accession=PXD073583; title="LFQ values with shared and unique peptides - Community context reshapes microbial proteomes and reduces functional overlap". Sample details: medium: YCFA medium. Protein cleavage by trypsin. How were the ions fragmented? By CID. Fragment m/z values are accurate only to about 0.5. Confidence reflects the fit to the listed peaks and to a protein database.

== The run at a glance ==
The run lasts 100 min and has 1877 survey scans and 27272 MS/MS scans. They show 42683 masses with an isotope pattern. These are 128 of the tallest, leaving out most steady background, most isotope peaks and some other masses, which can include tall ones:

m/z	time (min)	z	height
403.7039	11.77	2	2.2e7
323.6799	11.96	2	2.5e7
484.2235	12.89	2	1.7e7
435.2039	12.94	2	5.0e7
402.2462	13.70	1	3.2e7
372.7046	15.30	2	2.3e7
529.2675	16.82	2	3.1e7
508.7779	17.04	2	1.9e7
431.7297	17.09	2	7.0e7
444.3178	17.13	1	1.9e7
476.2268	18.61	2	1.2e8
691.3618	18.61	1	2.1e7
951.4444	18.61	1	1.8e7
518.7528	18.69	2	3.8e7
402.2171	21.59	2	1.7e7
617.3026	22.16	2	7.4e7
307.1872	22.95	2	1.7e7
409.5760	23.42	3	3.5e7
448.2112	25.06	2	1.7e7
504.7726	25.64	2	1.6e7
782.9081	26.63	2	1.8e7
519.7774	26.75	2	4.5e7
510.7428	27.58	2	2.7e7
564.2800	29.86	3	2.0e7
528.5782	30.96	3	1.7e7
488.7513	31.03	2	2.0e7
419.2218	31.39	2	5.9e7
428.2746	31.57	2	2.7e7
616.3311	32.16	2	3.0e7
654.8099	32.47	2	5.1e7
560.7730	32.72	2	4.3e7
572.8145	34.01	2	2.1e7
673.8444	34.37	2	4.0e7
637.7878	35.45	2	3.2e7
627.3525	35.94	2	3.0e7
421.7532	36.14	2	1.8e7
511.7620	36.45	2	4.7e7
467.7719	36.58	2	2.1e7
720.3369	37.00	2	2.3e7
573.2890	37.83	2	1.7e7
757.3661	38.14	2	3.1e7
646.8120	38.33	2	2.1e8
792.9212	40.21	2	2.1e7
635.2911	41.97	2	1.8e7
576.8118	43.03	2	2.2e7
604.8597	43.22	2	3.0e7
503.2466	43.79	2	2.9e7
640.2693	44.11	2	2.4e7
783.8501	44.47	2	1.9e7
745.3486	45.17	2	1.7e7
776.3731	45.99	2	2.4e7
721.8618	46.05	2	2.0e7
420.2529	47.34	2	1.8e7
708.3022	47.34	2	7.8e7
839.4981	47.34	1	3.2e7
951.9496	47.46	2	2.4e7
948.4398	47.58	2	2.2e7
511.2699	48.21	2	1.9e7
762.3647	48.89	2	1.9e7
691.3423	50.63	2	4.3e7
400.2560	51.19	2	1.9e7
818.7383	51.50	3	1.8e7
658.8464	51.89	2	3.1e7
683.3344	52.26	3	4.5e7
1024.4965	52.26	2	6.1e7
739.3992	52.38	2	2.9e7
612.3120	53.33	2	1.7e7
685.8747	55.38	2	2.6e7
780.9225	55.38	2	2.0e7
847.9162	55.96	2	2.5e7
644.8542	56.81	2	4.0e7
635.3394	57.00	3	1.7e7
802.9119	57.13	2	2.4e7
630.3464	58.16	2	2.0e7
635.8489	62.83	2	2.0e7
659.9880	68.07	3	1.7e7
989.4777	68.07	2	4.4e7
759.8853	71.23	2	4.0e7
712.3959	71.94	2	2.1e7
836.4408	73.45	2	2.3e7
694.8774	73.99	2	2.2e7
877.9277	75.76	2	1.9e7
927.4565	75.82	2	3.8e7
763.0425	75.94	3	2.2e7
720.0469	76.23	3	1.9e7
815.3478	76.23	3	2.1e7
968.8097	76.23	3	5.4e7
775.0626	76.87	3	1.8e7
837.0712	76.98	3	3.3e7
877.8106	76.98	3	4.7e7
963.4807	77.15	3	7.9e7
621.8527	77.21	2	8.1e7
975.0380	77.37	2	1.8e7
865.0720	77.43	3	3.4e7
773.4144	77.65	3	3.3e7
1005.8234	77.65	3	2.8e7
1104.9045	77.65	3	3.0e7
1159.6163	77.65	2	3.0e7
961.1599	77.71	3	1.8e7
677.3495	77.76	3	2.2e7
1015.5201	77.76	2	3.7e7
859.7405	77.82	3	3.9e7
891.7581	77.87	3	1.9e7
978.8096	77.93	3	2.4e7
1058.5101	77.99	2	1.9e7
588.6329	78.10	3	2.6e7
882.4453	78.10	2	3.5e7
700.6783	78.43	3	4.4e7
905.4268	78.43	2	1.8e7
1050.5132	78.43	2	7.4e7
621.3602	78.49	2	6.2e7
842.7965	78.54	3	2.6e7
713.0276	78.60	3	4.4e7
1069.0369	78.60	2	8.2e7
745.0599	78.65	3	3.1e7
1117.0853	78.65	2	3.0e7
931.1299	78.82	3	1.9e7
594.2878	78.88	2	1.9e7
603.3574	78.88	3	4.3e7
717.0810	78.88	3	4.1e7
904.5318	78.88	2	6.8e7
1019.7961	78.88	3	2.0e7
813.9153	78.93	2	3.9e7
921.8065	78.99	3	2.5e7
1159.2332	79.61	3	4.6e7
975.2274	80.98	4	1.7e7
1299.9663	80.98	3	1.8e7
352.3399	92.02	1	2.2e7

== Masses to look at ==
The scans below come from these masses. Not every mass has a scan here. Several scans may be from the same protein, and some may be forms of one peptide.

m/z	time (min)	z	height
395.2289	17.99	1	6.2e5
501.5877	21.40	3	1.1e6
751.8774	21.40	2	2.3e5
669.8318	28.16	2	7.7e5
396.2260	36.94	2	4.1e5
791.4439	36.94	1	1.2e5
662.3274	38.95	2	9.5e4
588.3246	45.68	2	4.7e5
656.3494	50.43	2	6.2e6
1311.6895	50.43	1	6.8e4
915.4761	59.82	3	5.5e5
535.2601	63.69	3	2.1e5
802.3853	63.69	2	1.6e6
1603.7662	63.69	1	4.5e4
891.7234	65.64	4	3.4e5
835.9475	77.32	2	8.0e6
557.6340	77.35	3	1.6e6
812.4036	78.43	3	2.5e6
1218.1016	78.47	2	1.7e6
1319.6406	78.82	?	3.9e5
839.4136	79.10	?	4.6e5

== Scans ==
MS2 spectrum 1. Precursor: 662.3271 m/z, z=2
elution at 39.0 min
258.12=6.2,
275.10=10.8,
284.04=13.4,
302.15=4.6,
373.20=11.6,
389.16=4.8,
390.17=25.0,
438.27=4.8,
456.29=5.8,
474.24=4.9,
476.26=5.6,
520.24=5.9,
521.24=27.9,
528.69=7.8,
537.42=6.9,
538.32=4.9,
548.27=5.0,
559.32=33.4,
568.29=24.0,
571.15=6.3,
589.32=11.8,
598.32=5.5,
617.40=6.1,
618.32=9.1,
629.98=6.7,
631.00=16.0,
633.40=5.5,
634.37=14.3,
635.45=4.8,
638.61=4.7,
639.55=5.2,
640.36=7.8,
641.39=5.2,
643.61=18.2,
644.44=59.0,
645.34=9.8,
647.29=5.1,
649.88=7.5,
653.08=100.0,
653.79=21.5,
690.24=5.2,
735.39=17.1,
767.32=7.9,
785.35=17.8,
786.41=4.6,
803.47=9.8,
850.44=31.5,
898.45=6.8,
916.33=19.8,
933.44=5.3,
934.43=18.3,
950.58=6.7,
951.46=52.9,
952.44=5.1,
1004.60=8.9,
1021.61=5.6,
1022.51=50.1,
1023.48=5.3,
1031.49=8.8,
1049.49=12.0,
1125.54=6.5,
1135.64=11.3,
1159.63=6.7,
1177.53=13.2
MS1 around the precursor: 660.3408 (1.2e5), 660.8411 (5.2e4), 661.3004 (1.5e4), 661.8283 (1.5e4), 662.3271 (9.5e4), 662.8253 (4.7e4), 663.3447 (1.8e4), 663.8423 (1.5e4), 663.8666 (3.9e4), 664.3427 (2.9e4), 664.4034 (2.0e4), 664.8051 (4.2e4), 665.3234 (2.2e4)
Possible identities:
* TSIATDTIMN[Deamidated]QK | very high
Protein: ATP synthase subunit alpha (atpA, A0A1M6DXS7, Butyrivibrio fibrisolvens)
Fragment assignments: 653.08: precursor-H2O++, 951.46: y8, 1022.51: y9, 559.32: y10-H2O++, 850.44: y7, 521.24: y4, 390.17: y3, 568.29: y10++, 934.43: b9, 785.35: b8-H2O, 735.39: y6, 634.37: y5, 284.04: b3-H2O, 1177.53: b11, 1049.49: b10, 589.32: b6, 373.20: b4, 1135.64: y10, 275.10: y2, 803.47: b8, 1031.49: b10-H2O, 1159.63: b11-H2O, 258.12: y2-NH3, 617.40: y5-NH3, 456.29: b5-H2O, 476.26: y8++, 1023.48: y9 isotope, 933.44: y8-H2O, 690.24: b7, 952.44: y8 isotope, 474.24: b5, 635.45: y5 isotope, 302.15: b3, 786.41: b8-H2O isotope

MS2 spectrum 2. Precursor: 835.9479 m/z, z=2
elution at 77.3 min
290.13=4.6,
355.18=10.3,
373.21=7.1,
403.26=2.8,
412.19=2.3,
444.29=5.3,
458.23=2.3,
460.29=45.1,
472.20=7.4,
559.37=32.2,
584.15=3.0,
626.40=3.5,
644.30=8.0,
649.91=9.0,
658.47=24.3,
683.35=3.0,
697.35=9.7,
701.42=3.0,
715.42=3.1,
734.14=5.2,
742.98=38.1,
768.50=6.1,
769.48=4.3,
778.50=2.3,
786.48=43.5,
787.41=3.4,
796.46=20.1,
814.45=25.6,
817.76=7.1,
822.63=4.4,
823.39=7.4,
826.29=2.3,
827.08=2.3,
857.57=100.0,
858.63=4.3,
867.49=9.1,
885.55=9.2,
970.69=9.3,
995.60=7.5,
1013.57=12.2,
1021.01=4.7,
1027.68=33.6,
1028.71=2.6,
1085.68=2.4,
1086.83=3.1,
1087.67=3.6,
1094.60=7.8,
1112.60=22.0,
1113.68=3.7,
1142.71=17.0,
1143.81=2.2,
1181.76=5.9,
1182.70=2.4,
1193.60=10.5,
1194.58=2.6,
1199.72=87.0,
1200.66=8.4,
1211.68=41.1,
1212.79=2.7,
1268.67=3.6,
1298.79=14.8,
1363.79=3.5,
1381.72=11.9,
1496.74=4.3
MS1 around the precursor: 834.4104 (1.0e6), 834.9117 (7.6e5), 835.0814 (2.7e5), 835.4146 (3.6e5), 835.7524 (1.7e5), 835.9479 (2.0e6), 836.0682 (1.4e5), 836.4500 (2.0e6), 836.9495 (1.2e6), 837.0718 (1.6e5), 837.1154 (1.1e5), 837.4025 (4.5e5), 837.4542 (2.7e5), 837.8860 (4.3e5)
Possible identities:
* VSWVGDGIAQVVGLDR | very high
Protein: ATP synthase subunit alpha (atpA, A0A1M6DXS7, Butyrivibrio fibrisolvens)
Fragment assignments: 857.57: y8, 1199.72: y12, 460.29: y4, 786.48: y7, 1211.68: b12, 742.98: y14++, 1027.68: y10, 559.37: y5, 814.45: b8, 658.47: y6, 1112.60: b11, 796.46: b8-H2O, 1142.71: y11, 1298.79: y13, 1013.57: b10, 1381.72: b14, 1193.60: b12-H2O, 355.18: b3-H2O, 970.69: y9, 885.55: b9, 867.49: b9-H2O, 649.91: y13++, 1200.66: y12 isotope, 644.30: b6, 1094.60: b11-H2O, 995.60: b10-H2O, 472.20: b4, 373.21: b3, 768.50: y7-H2O, 1181.76: y12-H2O, 444.29: a4, 290.13: y2, 1496.74: b15, 858.63: y8 isotope, 1113.68: b11 isotope, 1268.67: b13, 1363.79: b14-H2O, 626.40: b6-H2O, 787.41: y7 isotope, 683.35: b7-H2O, 701.42: b7, 403.26: y3, 1212.79: b12 isotope, 1028.71: y10 isotope, 827.08: precursor-H2O++, 1143.81: y11 isotope

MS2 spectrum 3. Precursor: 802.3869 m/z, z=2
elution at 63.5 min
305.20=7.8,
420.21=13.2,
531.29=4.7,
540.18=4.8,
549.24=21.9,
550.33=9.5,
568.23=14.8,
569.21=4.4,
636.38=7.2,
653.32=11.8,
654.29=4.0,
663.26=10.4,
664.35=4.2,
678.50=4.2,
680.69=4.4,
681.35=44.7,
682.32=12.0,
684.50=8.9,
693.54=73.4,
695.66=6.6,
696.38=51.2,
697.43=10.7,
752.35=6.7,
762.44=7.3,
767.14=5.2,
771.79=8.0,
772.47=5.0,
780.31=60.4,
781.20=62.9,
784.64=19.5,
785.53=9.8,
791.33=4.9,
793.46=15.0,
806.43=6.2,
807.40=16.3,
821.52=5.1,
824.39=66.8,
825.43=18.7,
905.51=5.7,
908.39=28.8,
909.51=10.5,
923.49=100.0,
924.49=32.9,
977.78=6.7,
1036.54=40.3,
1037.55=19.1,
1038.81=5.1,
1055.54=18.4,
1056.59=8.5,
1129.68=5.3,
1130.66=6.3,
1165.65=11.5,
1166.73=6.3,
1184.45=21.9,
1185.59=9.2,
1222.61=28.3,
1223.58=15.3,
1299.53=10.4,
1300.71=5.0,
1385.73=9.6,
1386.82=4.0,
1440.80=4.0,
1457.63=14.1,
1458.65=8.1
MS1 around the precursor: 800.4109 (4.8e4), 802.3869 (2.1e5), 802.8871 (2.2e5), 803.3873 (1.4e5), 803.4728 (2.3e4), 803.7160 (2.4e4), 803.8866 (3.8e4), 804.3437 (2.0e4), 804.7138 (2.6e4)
Possible identities:
* AFYGEIVQFEDGTK | very high
Protein: ATP synthase subunit alpha (atpA, A0A1M6DXS7, Butyrivibrio fibrisolvens)
Fragment assignments: 923.49: y8, 693.54: y12++, 824.39: y7, 780.31: b7, 696.38: y6, 681.35: b6, 1036.54: y9, 924.49: y8 isotope, 908.39: b8, 1222.61: y11, 1184.45: b10, 549.24: y5, 825.43: y7 isotope, 1055.54: b9, 807.40: y7-NH3, 1223.58: y11 isotope, 793.46: precursor-H2O++, 568.23: b5, 1457.63: b13, 420.21: y4, 682.32: b6 isotope, 653.32: a6, 1165.65: y10, 697.43: y6 isotope, 909.51: b8 isotope, 663.26: b6-H2O, 1299.53: b11, 1385.73: y12, 1185.59: b10 isotope, 684.50: y12-H2O++, 1056.59: b9 isotope, 1458.65: b13 isotope, 305.20: y3, 762.44: b7-H2O, 752.35: a7, 1166.73: y10 isotope, 806.43: y7-H2O, 905.51: y8-H2O, 1300.71: b11 isotope, 540.18: a5, 531.29: y5-H2O, 569.21: b5 isotope, 1386.82: y12 isotope

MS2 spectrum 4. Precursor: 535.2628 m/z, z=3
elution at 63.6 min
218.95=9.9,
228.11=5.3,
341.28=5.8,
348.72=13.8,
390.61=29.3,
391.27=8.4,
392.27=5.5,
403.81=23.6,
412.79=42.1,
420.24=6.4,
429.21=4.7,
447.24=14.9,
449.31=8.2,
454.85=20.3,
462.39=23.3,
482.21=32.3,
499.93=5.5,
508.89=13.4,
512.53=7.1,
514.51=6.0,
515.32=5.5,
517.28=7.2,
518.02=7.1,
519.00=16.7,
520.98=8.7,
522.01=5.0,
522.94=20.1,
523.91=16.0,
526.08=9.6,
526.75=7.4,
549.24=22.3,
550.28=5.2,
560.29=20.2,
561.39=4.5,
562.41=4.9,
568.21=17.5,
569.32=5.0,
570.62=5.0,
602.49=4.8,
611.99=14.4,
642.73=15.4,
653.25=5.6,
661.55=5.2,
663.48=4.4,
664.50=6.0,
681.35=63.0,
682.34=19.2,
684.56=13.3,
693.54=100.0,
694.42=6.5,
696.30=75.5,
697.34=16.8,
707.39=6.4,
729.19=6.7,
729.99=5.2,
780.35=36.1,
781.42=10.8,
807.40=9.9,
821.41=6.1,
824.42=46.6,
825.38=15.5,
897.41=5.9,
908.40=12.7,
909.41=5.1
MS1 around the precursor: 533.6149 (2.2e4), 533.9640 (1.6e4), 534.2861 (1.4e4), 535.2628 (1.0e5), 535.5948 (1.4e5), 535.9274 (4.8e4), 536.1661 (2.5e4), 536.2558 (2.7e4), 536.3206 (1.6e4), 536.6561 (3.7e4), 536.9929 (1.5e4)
The same neutral mass as scan 3, in a different charge state and at about the same time. The peaks in common include that scan's b6, b7, b8, y4, y5, y6, y7 and y12++.
Possible identities:
* AFYGEIVQFEDGTK | high
Protein: ATP synthase subunit alpha (atpA, A0A1M6DXS7, Butyrivibrio fibrisolvens)
Fragment assignments: 693.54: y12++, 696.30: y6, 681.35: b6, 824.42: y7, 412.79: y7++, 780.35: b7, 390.61: b7++, 403.81: y7-H2O++, 462.39: y8++, 549.24: y5, 454.85: b8++, 682.34: b6 isotope, 568.21: b5, 697.34: y6 isotope, 519.00: y9++, 825.38: y7 isotope, 611.99: y11++, 348.72: y6++, 908.40: b8, 781.42: b7 isotope, 420.24: y4, 909.41: b8 isotope, 569.32: b5 isotope

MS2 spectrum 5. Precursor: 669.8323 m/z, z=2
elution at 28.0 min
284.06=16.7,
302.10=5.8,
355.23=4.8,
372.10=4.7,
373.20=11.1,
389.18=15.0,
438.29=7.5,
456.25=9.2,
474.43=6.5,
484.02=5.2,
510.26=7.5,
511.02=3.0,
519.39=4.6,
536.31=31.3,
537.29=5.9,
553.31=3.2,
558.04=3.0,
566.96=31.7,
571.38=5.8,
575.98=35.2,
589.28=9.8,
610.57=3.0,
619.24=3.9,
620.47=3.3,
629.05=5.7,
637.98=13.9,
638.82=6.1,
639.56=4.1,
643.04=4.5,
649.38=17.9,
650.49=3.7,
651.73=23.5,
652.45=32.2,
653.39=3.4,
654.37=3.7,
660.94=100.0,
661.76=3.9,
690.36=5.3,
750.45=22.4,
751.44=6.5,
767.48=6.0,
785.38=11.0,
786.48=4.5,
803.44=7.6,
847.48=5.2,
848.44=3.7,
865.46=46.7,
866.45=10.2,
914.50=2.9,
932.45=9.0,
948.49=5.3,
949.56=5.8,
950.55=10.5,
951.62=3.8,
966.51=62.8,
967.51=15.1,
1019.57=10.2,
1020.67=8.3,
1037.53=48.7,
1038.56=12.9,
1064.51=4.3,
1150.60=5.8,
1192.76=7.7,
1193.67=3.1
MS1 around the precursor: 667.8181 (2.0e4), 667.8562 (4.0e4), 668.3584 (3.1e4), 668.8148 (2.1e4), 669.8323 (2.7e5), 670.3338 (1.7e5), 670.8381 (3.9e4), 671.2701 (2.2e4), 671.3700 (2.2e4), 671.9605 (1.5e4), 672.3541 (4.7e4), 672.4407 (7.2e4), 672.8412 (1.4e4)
Against scan 1, the neutral mass is about 15.01 Da heavier. The peaks in common include that scan's b3, b4, b5, b6, b7 and b8. Moved by the same mass: that scan's b10 to 1064.51, y4 to 536.31, y5 to 649.38, y6 to 750.45, y7 to 865.46.
Possible identities:
* TSIATDTIM[Oxidation]NQK | very high
Protein: ATP synthase subunit alpha (atpA, A0A1M6DXS7, Butyrivibrio fibrisolvens)
Fragment assignments: 660.94: precursor-H2O++, 966.51: y8, 1037.53: y9, 865.46: y7, 575.98: y10++, 566.96: y10-H2O++, 536.31: y4, 750.45: y6, 649.38: y5, 284.06: b3-H2O, 967.51: y8 isotope, 389.18: y3, 1038.56: y9 isotope, 373.20: b4, 785.38: b8-H2O, 950.55: b9, 1019.57: y9-H2O, 866.45: y7 isotope, 589.28: b6, 456.25: b5-H2O, 932.45: b9-H2O, 1020.67: y9-H2O isotope, 803.44: b8, 474.43: b5, 751.44: y6 isotope, 537.29: y4 isotope, 949.56: y8-NH3, 302.10: b3, 1150.60: y10, 571.38: b6-H2O, 690.36: b7, 948.49: y8-H2O, 847.48: y7-H2O, 355.23: b4-H2O, 786.48: b8-H2O isotope, 1064.51: b10, 951.62: b9 isotope, 650.49: y5 isotope

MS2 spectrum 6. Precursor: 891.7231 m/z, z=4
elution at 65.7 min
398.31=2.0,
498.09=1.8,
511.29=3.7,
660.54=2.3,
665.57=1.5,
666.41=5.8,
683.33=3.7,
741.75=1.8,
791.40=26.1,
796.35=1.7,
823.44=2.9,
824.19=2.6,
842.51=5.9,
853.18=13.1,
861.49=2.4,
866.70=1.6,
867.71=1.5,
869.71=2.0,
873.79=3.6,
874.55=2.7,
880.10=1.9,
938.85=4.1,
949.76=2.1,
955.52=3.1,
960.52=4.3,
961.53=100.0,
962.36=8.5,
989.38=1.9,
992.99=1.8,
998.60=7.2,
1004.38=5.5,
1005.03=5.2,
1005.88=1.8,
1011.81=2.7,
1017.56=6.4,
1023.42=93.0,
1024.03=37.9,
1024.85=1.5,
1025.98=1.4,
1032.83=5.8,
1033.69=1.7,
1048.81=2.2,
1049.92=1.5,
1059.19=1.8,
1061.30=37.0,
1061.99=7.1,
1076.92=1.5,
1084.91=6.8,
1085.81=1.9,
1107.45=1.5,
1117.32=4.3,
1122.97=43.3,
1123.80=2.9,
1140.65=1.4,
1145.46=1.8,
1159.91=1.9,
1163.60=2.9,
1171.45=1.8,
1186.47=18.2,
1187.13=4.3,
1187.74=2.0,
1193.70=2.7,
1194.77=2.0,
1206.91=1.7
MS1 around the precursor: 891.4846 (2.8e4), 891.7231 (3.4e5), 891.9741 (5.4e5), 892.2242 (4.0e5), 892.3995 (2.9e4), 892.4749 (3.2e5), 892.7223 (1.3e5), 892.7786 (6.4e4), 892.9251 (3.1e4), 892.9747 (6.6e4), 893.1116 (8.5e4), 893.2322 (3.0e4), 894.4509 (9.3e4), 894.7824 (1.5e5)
Possible identities:
* VVNALGEPLDGKPPISTTEYYPVERPAPGIIDR | very high
Protein: ATP synthase subunit alpha (atpA, A0A1M6DXS7, Butyrivibrio fibrisolvens)
Fragment assignments: 961.53: y26+++, 1023.42: y28+++, 1122.97: b21++ or y31+++, 1061.30: y29+++, 791.40: y21+++, 1186.47: y21++, 853.18: y23+++, 666.41: b7-NH3, 683.33: b7, 823.44: y14++, 1193.70: b12, 660.54: y12++, 1194.77: b12 isotope

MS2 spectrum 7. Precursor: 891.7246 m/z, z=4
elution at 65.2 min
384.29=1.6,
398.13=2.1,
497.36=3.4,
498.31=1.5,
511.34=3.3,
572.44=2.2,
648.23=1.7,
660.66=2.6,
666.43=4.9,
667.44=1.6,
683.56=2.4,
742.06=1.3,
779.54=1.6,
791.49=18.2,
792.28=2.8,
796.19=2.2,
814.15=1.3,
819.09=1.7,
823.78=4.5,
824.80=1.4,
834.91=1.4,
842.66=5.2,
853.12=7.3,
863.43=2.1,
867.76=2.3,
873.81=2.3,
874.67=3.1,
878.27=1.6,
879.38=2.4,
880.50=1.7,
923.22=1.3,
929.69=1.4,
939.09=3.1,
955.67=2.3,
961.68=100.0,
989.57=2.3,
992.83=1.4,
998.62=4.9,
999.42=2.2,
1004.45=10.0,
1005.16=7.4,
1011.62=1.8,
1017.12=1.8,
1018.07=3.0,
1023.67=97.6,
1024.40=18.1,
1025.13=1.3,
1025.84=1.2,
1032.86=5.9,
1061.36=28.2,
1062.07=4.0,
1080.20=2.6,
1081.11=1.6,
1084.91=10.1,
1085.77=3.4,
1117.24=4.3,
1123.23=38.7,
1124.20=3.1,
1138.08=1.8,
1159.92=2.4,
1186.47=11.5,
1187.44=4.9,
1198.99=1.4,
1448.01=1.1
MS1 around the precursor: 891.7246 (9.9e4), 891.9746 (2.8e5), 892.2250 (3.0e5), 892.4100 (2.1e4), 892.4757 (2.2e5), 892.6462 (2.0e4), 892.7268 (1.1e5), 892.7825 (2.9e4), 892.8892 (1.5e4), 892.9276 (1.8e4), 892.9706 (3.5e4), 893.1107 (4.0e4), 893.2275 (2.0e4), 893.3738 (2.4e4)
The same precursor as scan 6 and at about the same time. The peaks in common include scan 6's b7, y21++, y21+++ and y29+++.
Possible identities:
* VVNALGEPLDGKPPISTTEYYPVERPAPGIIDR | high
Protein: ATP synthase subunit alpha (atpA, A0A1M6DXS7, Butyrivibrio fibrisolvens)
Fragment assignments: 1023.67: y28+++ or y18-H2O++, 1123.23: b21++, 1061.36: y29+++, 791.49: y21+++, 1024.40: y18-NH3++, 1186.47: y21++, 1084.91: y30+++, 1004.45: y27+++, 666.43: b7-NH3, 497.36: b5, 1080.20: y19-H2O++, 683.56: b7, 667.44: b7-NH3 isotope, 498.31: b5 isotope

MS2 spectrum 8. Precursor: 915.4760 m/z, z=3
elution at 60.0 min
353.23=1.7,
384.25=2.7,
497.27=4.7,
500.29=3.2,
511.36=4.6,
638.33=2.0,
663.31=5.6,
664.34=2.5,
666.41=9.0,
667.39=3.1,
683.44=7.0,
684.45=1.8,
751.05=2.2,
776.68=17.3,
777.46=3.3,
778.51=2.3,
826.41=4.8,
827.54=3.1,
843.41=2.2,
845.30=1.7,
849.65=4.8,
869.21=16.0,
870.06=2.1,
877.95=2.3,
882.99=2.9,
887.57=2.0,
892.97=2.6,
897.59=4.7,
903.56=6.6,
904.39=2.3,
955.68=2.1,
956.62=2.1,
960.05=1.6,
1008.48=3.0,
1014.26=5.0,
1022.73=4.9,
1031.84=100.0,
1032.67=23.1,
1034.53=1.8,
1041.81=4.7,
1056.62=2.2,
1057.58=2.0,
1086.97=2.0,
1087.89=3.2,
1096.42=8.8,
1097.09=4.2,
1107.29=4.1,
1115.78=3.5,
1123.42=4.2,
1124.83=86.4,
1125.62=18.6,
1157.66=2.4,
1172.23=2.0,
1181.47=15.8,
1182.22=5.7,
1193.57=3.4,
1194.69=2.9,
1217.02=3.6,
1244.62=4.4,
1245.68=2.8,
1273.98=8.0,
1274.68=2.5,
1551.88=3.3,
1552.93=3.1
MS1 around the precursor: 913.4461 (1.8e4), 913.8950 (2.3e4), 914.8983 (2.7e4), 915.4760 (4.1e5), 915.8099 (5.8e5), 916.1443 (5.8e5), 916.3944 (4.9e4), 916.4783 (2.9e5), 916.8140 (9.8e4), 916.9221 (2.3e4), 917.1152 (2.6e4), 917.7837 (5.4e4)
Against scan 6, this peptide measures about 819.46 Da lighter. Shared peaks include that scan's b7 and b12. Moved by the same mass, divided by the ion's charge: that scan's y21++ to 776.68 (y13++ here).
Possible identities:
* VVNALGEPLDGKPPISTTEYYPVER | very high
Protein: ATP synthase subunit alpha (atpA, A0A1M6DXS7, Butyrivibrio fibrisolvens)
Fragment assignments: 1031.84: y18++, 1124.83: y20++, 776.68: y13++, 869.21: y15++, 1181.47: y21++, 666.41: b7-NH3, 1096.42: y19++, 683.44: b7, 663.31: y5, 826.41: y6, 497.27: b5, 1244.62: y10, 1193.57: b12, 1551.88: y13, 500.29: y4, 1552.93: y13 isotope, 827.54: y6 isotope, 667.39: b7-NH3 isotope, 1008.48: b10, 1194.69: b12 isotope, 1245.68: y10 isotope, 384.25: b4, 664.34: y5 isotope, 1157.66: y9, 751.05: b15++, 1056.62: y8, 684.45: b7 isotope

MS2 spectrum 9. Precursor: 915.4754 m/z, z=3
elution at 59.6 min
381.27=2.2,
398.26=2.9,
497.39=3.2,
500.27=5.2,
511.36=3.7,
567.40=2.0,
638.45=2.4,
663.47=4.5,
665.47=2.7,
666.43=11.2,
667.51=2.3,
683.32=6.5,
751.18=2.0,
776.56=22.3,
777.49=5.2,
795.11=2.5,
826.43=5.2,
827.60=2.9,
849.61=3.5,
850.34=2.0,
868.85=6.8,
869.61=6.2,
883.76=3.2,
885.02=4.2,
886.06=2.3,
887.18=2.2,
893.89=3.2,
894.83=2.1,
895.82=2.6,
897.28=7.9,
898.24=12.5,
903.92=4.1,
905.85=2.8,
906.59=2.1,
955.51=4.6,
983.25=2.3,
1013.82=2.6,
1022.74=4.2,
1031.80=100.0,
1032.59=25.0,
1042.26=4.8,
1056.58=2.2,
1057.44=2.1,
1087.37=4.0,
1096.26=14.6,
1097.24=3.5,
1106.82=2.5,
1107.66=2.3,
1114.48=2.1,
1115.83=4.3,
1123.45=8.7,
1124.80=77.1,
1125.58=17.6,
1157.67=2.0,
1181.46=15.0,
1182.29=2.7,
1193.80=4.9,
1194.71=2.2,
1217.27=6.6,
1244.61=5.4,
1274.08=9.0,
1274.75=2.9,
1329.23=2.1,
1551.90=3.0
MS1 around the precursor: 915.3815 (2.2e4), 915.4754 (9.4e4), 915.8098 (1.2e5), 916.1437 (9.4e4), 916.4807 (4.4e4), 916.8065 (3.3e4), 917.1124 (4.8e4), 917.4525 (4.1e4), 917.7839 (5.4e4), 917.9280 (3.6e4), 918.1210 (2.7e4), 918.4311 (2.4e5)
The same precursor as scan 8 and at about the same time. Recurring here: that scan's y9, y10, y13, y13++, y18++, y19++, y20++ and y21++.
Possible identities:
* VVNALGEPLDGKPPISTTEYYPVER | very high
Protein: ATP synthase subunit alpha (atpA, A0A1M6DXS7, Butyrivibrio fibrisolvens)
Fragment assignments: 1031.80: y18++, 1124.80: y20++, 776.56: y13++, 1181.46: y21++, 1096.26: y19++, 666.43: b7-NH3, 1274.08: y23++, 1123.45: b21++, 683.32: b7, 1244.61: y10, 826.43: y6, 500.27: y4, 1193.80: b12, 955.51: y7, 663.47: y5, 497.39: b5, 1551.90: y13, 827.60: y6 isotope, 665.47: b7-H2O, 667.51: b7-NH3 isotope, 983.25: y17++, 1194.71: b12 isotope, 1056.58: y8, 751.18: b15++, 1157.67: y9

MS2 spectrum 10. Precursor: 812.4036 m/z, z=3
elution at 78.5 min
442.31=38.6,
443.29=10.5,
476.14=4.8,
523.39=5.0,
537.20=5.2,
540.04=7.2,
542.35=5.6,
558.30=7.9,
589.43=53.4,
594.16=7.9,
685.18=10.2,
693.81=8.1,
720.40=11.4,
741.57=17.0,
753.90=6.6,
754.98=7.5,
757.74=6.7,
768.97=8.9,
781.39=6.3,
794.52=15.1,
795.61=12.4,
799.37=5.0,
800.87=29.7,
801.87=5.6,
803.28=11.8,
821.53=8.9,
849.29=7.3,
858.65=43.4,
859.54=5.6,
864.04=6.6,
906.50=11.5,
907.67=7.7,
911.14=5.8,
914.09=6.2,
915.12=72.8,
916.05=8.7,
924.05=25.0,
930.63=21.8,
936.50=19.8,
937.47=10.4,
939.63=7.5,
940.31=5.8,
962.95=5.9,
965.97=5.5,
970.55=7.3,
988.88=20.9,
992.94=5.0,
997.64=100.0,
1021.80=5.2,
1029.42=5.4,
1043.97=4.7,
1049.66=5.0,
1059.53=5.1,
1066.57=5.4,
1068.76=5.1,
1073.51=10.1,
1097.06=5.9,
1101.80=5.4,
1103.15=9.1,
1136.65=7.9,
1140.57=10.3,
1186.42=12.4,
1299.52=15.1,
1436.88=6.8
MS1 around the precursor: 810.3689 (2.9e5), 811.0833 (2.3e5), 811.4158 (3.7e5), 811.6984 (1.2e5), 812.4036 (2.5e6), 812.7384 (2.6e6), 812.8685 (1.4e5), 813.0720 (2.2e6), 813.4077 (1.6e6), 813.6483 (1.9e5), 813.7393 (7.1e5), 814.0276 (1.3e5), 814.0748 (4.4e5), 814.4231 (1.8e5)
Possible identities:
* QSVNEPMETGILSIDTMFPIGR | very high
Protein: ATP synthase subunit alpha (atpA, A0A1M6DXS7, Butyrivibrio fibrisolvens)
Fragment assignments: 997.64: b18++, 915.12: b17-H2O++ or b8, 589.43: y5, 858.65: b16++, 442.31: y4, 924.05: b17++, 930.63: y17-H2O++, 936.50: y8, 741.57: b14-H2O++, 1299.52: b12, 1186.42: b11, 720.40: y6, 443.29: y4 isotope, 937.47: y8 isotope, 685.18: b13-H2O++, 1073.51: b10, 821.53: y7, 693.81: b13++, 558.30: b5, 1136.65: y10, 939.63: y17++, 1049.66: y9

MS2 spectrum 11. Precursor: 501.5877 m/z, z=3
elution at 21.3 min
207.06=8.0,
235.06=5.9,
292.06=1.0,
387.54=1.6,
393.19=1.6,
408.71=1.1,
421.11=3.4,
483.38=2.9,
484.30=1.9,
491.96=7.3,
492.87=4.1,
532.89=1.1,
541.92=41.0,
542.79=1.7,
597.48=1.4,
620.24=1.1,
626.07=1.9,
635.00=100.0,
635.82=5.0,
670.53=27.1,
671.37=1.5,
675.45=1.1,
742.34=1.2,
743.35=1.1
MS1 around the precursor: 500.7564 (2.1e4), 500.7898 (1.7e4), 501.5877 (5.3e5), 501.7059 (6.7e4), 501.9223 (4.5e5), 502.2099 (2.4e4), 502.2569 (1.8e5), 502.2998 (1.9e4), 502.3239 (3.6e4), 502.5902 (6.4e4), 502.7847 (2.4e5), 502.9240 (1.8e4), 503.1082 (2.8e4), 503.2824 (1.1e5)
Possible identities:
* YAGEPPKQEQLDK | very high
Protein: ATP synthase subunit alpha (atpA, A0A1M6DXS7, Butyrivibrio fibrisolvens)
Fragment assignments: 635.00: y11++, 541.92: y9++, 670.53: y12++, 207.06: a2, 491.96: b9-H2O++, 235.06: b2, 421.11: b4

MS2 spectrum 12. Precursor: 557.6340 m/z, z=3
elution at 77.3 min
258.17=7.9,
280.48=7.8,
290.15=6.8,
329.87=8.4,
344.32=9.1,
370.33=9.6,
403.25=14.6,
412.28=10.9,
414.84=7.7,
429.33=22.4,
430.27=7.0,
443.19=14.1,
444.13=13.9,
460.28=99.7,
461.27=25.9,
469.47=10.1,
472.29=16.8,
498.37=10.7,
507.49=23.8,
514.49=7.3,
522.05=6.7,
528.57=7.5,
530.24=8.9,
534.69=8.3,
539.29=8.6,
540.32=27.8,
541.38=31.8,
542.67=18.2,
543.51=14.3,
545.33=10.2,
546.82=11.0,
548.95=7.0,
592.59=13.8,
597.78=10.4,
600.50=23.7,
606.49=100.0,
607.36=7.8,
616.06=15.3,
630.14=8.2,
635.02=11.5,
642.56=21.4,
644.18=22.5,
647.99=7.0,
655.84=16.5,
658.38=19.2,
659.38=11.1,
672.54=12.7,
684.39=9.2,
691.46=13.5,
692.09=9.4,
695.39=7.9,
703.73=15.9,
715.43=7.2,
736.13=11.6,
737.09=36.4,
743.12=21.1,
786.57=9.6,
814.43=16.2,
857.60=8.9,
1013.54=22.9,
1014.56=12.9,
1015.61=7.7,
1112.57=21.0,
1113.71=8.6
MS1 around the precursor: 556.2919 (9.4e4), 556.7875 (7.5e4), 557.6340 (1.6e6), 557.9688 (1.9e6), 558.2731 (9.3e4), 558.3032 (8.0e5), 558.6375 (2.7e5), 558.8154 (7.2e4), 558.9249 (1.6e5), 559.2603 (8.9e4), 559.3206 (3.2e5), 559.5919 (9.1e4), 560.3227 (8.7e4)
Same neutral mass as scan 2, at another charge and at about the same time. The peaks in common include scan 2's b10, b11, y2, y3, y4, y6, y8 and y14++.
Possible identities:
* VSWVGDGIAQVVGLDR | very high
Protein: ATP synthase subunit alpha (atpA, A0A1M6DXS7, Butyrivibrio fibrisolvens)
Fragment assignments: 606.49: b12++, 460.28: y4, 541.38: y5-H2O, 461.27: y4 isotope, 507.49: b10++, 600.50: y12++, 1013.54: b10, 429.33: y8++, 743.12: y14++, 1112.57: b11, 658.38: y6, 472.29: b4, 814.43: b8, 403.25: y3, 443.19: b9++ or y4-NH3, 691.46: b14++, 1014.56: b10 isotope, 635.02: b13++, 498.37: b10-H2O++, 786.57: y15++ or y7, 857.60: y8, 1113.71: b11 isotope, 329.87: y6++, 280.48: y5++, 514.49: y10++, 290.15: y2

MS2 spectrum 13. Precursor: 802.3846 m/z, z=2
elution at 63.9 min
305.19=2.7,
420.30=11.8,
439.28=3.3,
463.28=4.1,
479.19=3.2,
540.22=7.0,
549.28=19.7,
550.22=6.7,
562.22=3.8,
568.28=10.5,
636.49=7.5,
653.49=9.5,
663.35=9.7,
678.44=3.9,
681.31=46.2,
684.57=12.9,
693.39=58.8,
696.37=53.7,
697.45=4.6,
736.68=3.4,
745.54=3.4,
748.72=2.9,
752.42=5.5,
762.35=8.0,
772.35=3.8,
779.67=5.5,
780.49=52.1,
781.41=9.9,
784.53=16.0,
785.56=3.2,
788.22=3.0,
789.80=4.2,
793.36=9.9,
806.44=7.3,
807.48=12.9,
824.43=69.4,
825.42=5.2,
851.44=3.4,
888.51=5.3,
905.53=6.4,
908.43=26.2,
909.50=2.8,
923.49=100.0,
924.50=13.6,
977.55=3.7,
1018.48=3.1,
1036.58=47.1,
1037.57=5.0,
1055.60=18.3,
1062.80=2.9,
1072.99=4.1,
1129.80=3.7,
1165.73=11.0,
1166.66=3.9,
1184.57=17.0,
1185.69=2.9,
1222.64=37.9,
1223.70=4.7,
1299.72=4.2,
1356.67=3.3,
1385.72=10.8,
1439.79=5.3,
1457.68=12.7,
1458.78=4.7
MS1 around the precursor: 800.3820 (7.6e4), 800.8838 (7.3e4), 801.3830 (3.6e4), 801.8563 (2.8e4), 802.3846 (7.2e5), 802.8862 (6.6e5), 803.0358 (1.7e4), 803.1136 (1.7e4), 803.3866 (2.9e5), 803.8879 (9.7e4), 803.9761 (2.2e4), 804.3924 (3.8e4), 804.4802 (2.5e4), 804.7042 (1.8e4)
The same precursor as scan 3 and at about the same time. Recurring here: that scan's y6, y7, y8, y9, y10, y11, y12 and y12++.
Possible identities:
* AFYGEIVQFEDGTK | very high
Protein: ATP synthase subunit alpha (atpA, A0A1M6DXS7, Butyrivibrio fibrisolvens)
Fragment assignments: 923.49: y8, 824.43: y7, 693.39: y12++, 696.37: y6, 780.49: b7, 1036.58: y9, 681.31: b6, 1222.64: y11, 908.43: b8, 549.28: y5, 1055.60: b9, 1184.57: b10, 924.50: y8 isotope, 684.57: y12-H2O++, 807.48: y7-NH3, 1457.68: b13, 420.30: y4, 1165.73: y10, 1385.72: y12, 568.28: b5, 793.36: precursor-H2O++, 781.41: b7 isotope, 663.35: b6-H2O, 653.49: a6, 762.35: b7-H2O, 806.44: y7-H2O, 540.22: a5, 905.53: y8-H2O, 752.42: a7, 1439.79: b13-H2O, 825.42: y7 isotope, 1223.70: y11 isotope, 1458.78: b13 isotope, 697.45: y6 isotope, 1299.72: b11, 678.44: y6-H2O, 1356.67: b12, 439.28: b4, 1018.48: y9-H2O, 1185.69: b10 isotope, 909.50: b8 isotope, 305.19: y3

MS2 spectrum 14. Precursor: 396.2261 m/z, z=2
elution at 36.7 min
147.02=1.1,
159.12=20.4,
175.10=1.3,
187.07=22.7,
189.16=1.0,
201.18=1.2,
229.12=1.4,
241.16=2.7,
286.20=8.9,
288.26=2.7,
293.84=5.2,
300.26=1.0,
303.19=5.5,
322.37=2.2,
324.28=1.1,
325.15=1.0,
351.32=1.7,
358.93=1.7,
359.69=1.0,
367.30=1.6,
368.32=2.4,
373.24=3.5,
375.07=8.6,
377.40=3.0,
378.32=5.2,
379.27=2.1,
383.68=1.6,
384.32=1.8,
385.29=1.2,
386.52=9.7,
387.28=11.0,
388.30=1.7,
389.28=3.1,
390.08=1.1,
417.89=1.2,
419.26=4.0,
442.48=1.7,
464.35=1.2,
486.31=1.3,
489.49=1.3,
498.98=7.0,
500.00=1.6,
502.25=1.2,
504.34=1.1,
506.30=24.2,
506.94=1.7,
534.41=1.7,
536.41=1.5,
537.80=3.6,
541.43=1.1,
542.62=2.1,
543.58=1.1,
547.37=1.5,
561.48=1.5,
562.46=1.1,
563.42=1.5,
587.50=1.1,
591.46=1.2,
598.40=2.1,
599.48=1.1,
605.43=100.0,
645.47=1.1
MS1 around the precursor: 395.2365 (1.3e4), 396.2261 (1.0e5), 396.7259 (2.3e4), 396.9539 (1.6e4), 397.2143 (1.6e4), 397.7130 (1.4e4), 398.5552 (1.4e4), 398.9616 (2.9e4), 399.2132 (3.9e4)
Possible identities:
* SVVSMLR | very high
Protein: ATP synthase subunit alpha (atpA, A0A1M6DXS7, Butyrivibrio fibrisolvens)
Fragment assignments: 605.43: y5, 506.30: y4, 187.07: b2, 159.12: a2, 387.28: precursor-H2O++, 286.20: b3, 303.19: y5++, 419.26: y3, 373.24: b4, 288.26: y2

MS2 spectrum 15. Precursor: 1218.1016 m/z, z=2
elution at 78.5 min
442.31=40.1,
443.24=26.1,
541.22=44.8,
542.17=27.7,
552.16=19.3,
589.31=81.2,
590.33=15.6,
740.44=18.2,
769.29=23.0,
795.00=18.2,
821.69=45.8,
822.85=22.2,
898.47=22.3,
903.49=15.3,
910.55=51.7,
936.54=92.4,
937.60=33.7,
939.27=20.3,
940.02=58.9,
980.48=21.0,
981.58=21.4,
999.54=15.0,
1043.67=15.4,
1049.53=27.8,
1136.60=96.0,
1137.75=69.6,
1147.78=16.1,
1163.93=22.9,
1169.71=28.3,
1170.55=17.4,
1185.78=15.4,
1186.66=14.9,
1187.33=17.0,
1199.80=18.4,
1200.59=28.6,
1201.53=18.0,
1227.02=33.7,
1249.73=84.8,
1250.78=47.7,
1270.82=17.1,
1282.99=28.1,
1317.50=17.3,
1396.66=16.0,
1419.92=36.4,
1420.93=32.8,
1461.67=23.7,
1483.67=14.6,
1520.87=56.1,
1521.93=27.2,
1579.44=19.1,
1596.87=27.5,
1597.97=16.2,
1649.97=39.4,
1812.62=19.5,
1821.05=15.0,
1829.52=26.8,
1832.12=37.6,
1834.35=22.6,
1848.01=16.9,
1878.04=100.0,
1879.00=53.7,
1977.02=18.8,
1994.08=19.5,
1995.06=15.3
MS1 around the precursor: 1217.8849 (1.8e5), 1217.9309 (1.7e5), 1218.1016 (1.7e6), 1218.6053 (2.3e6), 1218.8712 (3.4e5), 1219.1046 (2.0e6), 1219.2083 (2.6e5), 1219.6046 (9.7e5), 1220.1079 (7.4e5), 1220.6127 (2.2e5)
The same neutral mass as scan 10, in a different charge state and at about the same time. The peaks in common include scan 10's y4, y5, y7, y8, y9 and y10.
Possible identities:
* QSVNEPMETGILSIDTMFPIGR | very high
Protein: ATP synthase subunit alpha (atpA, A0A1M6DXS7, Butyrivibrio fibrisolvens)
Fragment assignments: 1878.04: y17, 1136.60: y10, 936.54: y8, 1249.73: y11, 589.31: y5, 1137.75: y10 isotope, 1520.87: y14, 1879.00: y17 isotope, 1250.78: y11 isotope, 821.69: y7, 541.22: b5-NH3, 442.31: y4, 1649.97: y15, 1419.92: y13, 937.60: y8 isotope, 1420.93: y13 isotope, 1049.53: y9, 1596.87: b15-H2O, 1521.93: y14 isotope, 769.29: b7-NH3, 898.47: b8-NH3, 822.85: y7 isotope, 1994.08: b18, 1977.02: b18-NH3, 1597.97: b15-H2O isotope, 590.33: y5 isotope, 1995.06: b18 isotope, 999.54: b9-NH3

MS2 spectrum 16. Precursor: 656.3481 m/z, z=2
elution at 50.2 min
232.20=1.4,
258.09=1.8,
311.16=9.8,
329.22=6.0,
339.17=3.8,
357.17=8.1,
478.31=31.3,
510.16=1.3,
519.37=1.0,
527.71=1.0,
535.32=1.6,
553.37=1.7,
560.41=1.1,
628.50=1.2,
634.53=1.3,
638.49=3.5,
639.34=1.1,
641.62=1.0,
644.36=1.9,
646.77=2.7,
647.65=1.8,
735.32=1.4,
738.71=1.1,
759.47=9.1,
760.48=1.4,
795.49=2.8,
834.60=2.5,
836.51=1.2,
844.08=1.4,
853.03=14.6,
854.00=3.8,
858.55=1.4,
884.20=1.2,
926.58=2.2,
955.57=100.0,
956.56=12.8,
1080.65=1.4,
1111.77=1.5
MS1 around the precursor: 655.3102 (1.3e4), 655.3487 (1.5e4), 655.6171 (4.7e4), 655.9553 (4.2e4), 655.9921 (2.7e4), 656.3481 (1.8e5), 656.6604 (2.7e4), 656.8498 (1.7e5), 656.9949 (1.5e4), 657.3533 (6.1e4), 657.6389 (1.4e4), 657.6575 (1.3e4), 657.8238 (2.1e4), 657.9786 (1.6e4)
Possible identities:
* EAGVPVGDELIGR | very high
Protein: ATP synthase subunit alpha (atpA, A0A1M6DXS7, Butyrivibrio fibrisolvens)
Fragment assignments: 955.57: y9, 478.31: y9++, 956.56: y9 isotope, 759.47: y7, 357.17: b4, 329.22: a4, 339.17: b4-H2O, 553.37: b6, 232.20: y2, 760.48: y7 isotope, 1080.65: b11

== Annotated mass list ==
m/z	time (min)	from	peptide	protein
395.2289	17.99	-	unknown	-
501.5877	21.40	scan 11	YAGEPPKQEQLDK	atpA
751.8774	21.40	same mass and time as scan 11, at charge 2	YAGEPPKQEQLDK	atpA
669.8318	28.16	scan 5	TSIATDTIM[Oxidation]NQK	atpA
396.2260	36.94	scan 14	SVVSMLR	atpA
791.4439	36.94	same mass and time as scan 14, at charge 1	SVVSMLR	atpA
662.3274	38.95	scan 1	TSIATDTIMN[Deamidated]QK	atpA
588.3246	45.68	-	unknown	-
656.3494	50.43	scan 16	EAGVPVGDELIGR	atpA
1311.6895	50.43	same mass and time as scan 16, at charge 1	EAGVPVGDELIGR	atpA
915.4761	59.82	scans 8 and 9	VVNALGEPLDGKPPISTTEYYPVER	atpA
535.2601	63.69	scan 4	AFYGEIVQFEDGTK	atpA
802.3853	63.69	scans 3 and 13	AFYGEIVQFEDGTK	atpA
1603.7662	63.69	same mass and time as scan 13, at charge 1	AFYGEIVQFEDGTK	atpA
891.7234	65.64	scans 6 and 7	VVNALGEPLDGKPPISTTEYYPVERPAPGIIDR	atpA
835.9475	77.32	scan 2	VSWVGDGIAQVVGLDR	atpA
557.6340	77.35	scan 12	VSWVGDGIAQVVGLDR	atpA
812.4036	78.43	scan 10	QSVNEPMETGILSIDTMFPIGR	atpA
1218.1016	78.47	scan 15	QSVNEPMETGILSIDTMFPIGR	atpA
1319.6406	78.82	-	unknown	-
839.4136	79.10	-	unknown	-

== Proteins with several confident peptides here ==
- Scans 1, 2, 3, 4, 5, 6, 7, 8, 9, 10, 11, 12, 13, 14, 15 and 16: 9 peptides of ATP synthase subunit alpha (atpA, A0A1M6DXS7, Butyrivibrio fibrisolvens). These scans cover residues 21-33, 98-104, 122-151, 185-252 and 267-278 of its 597 residues.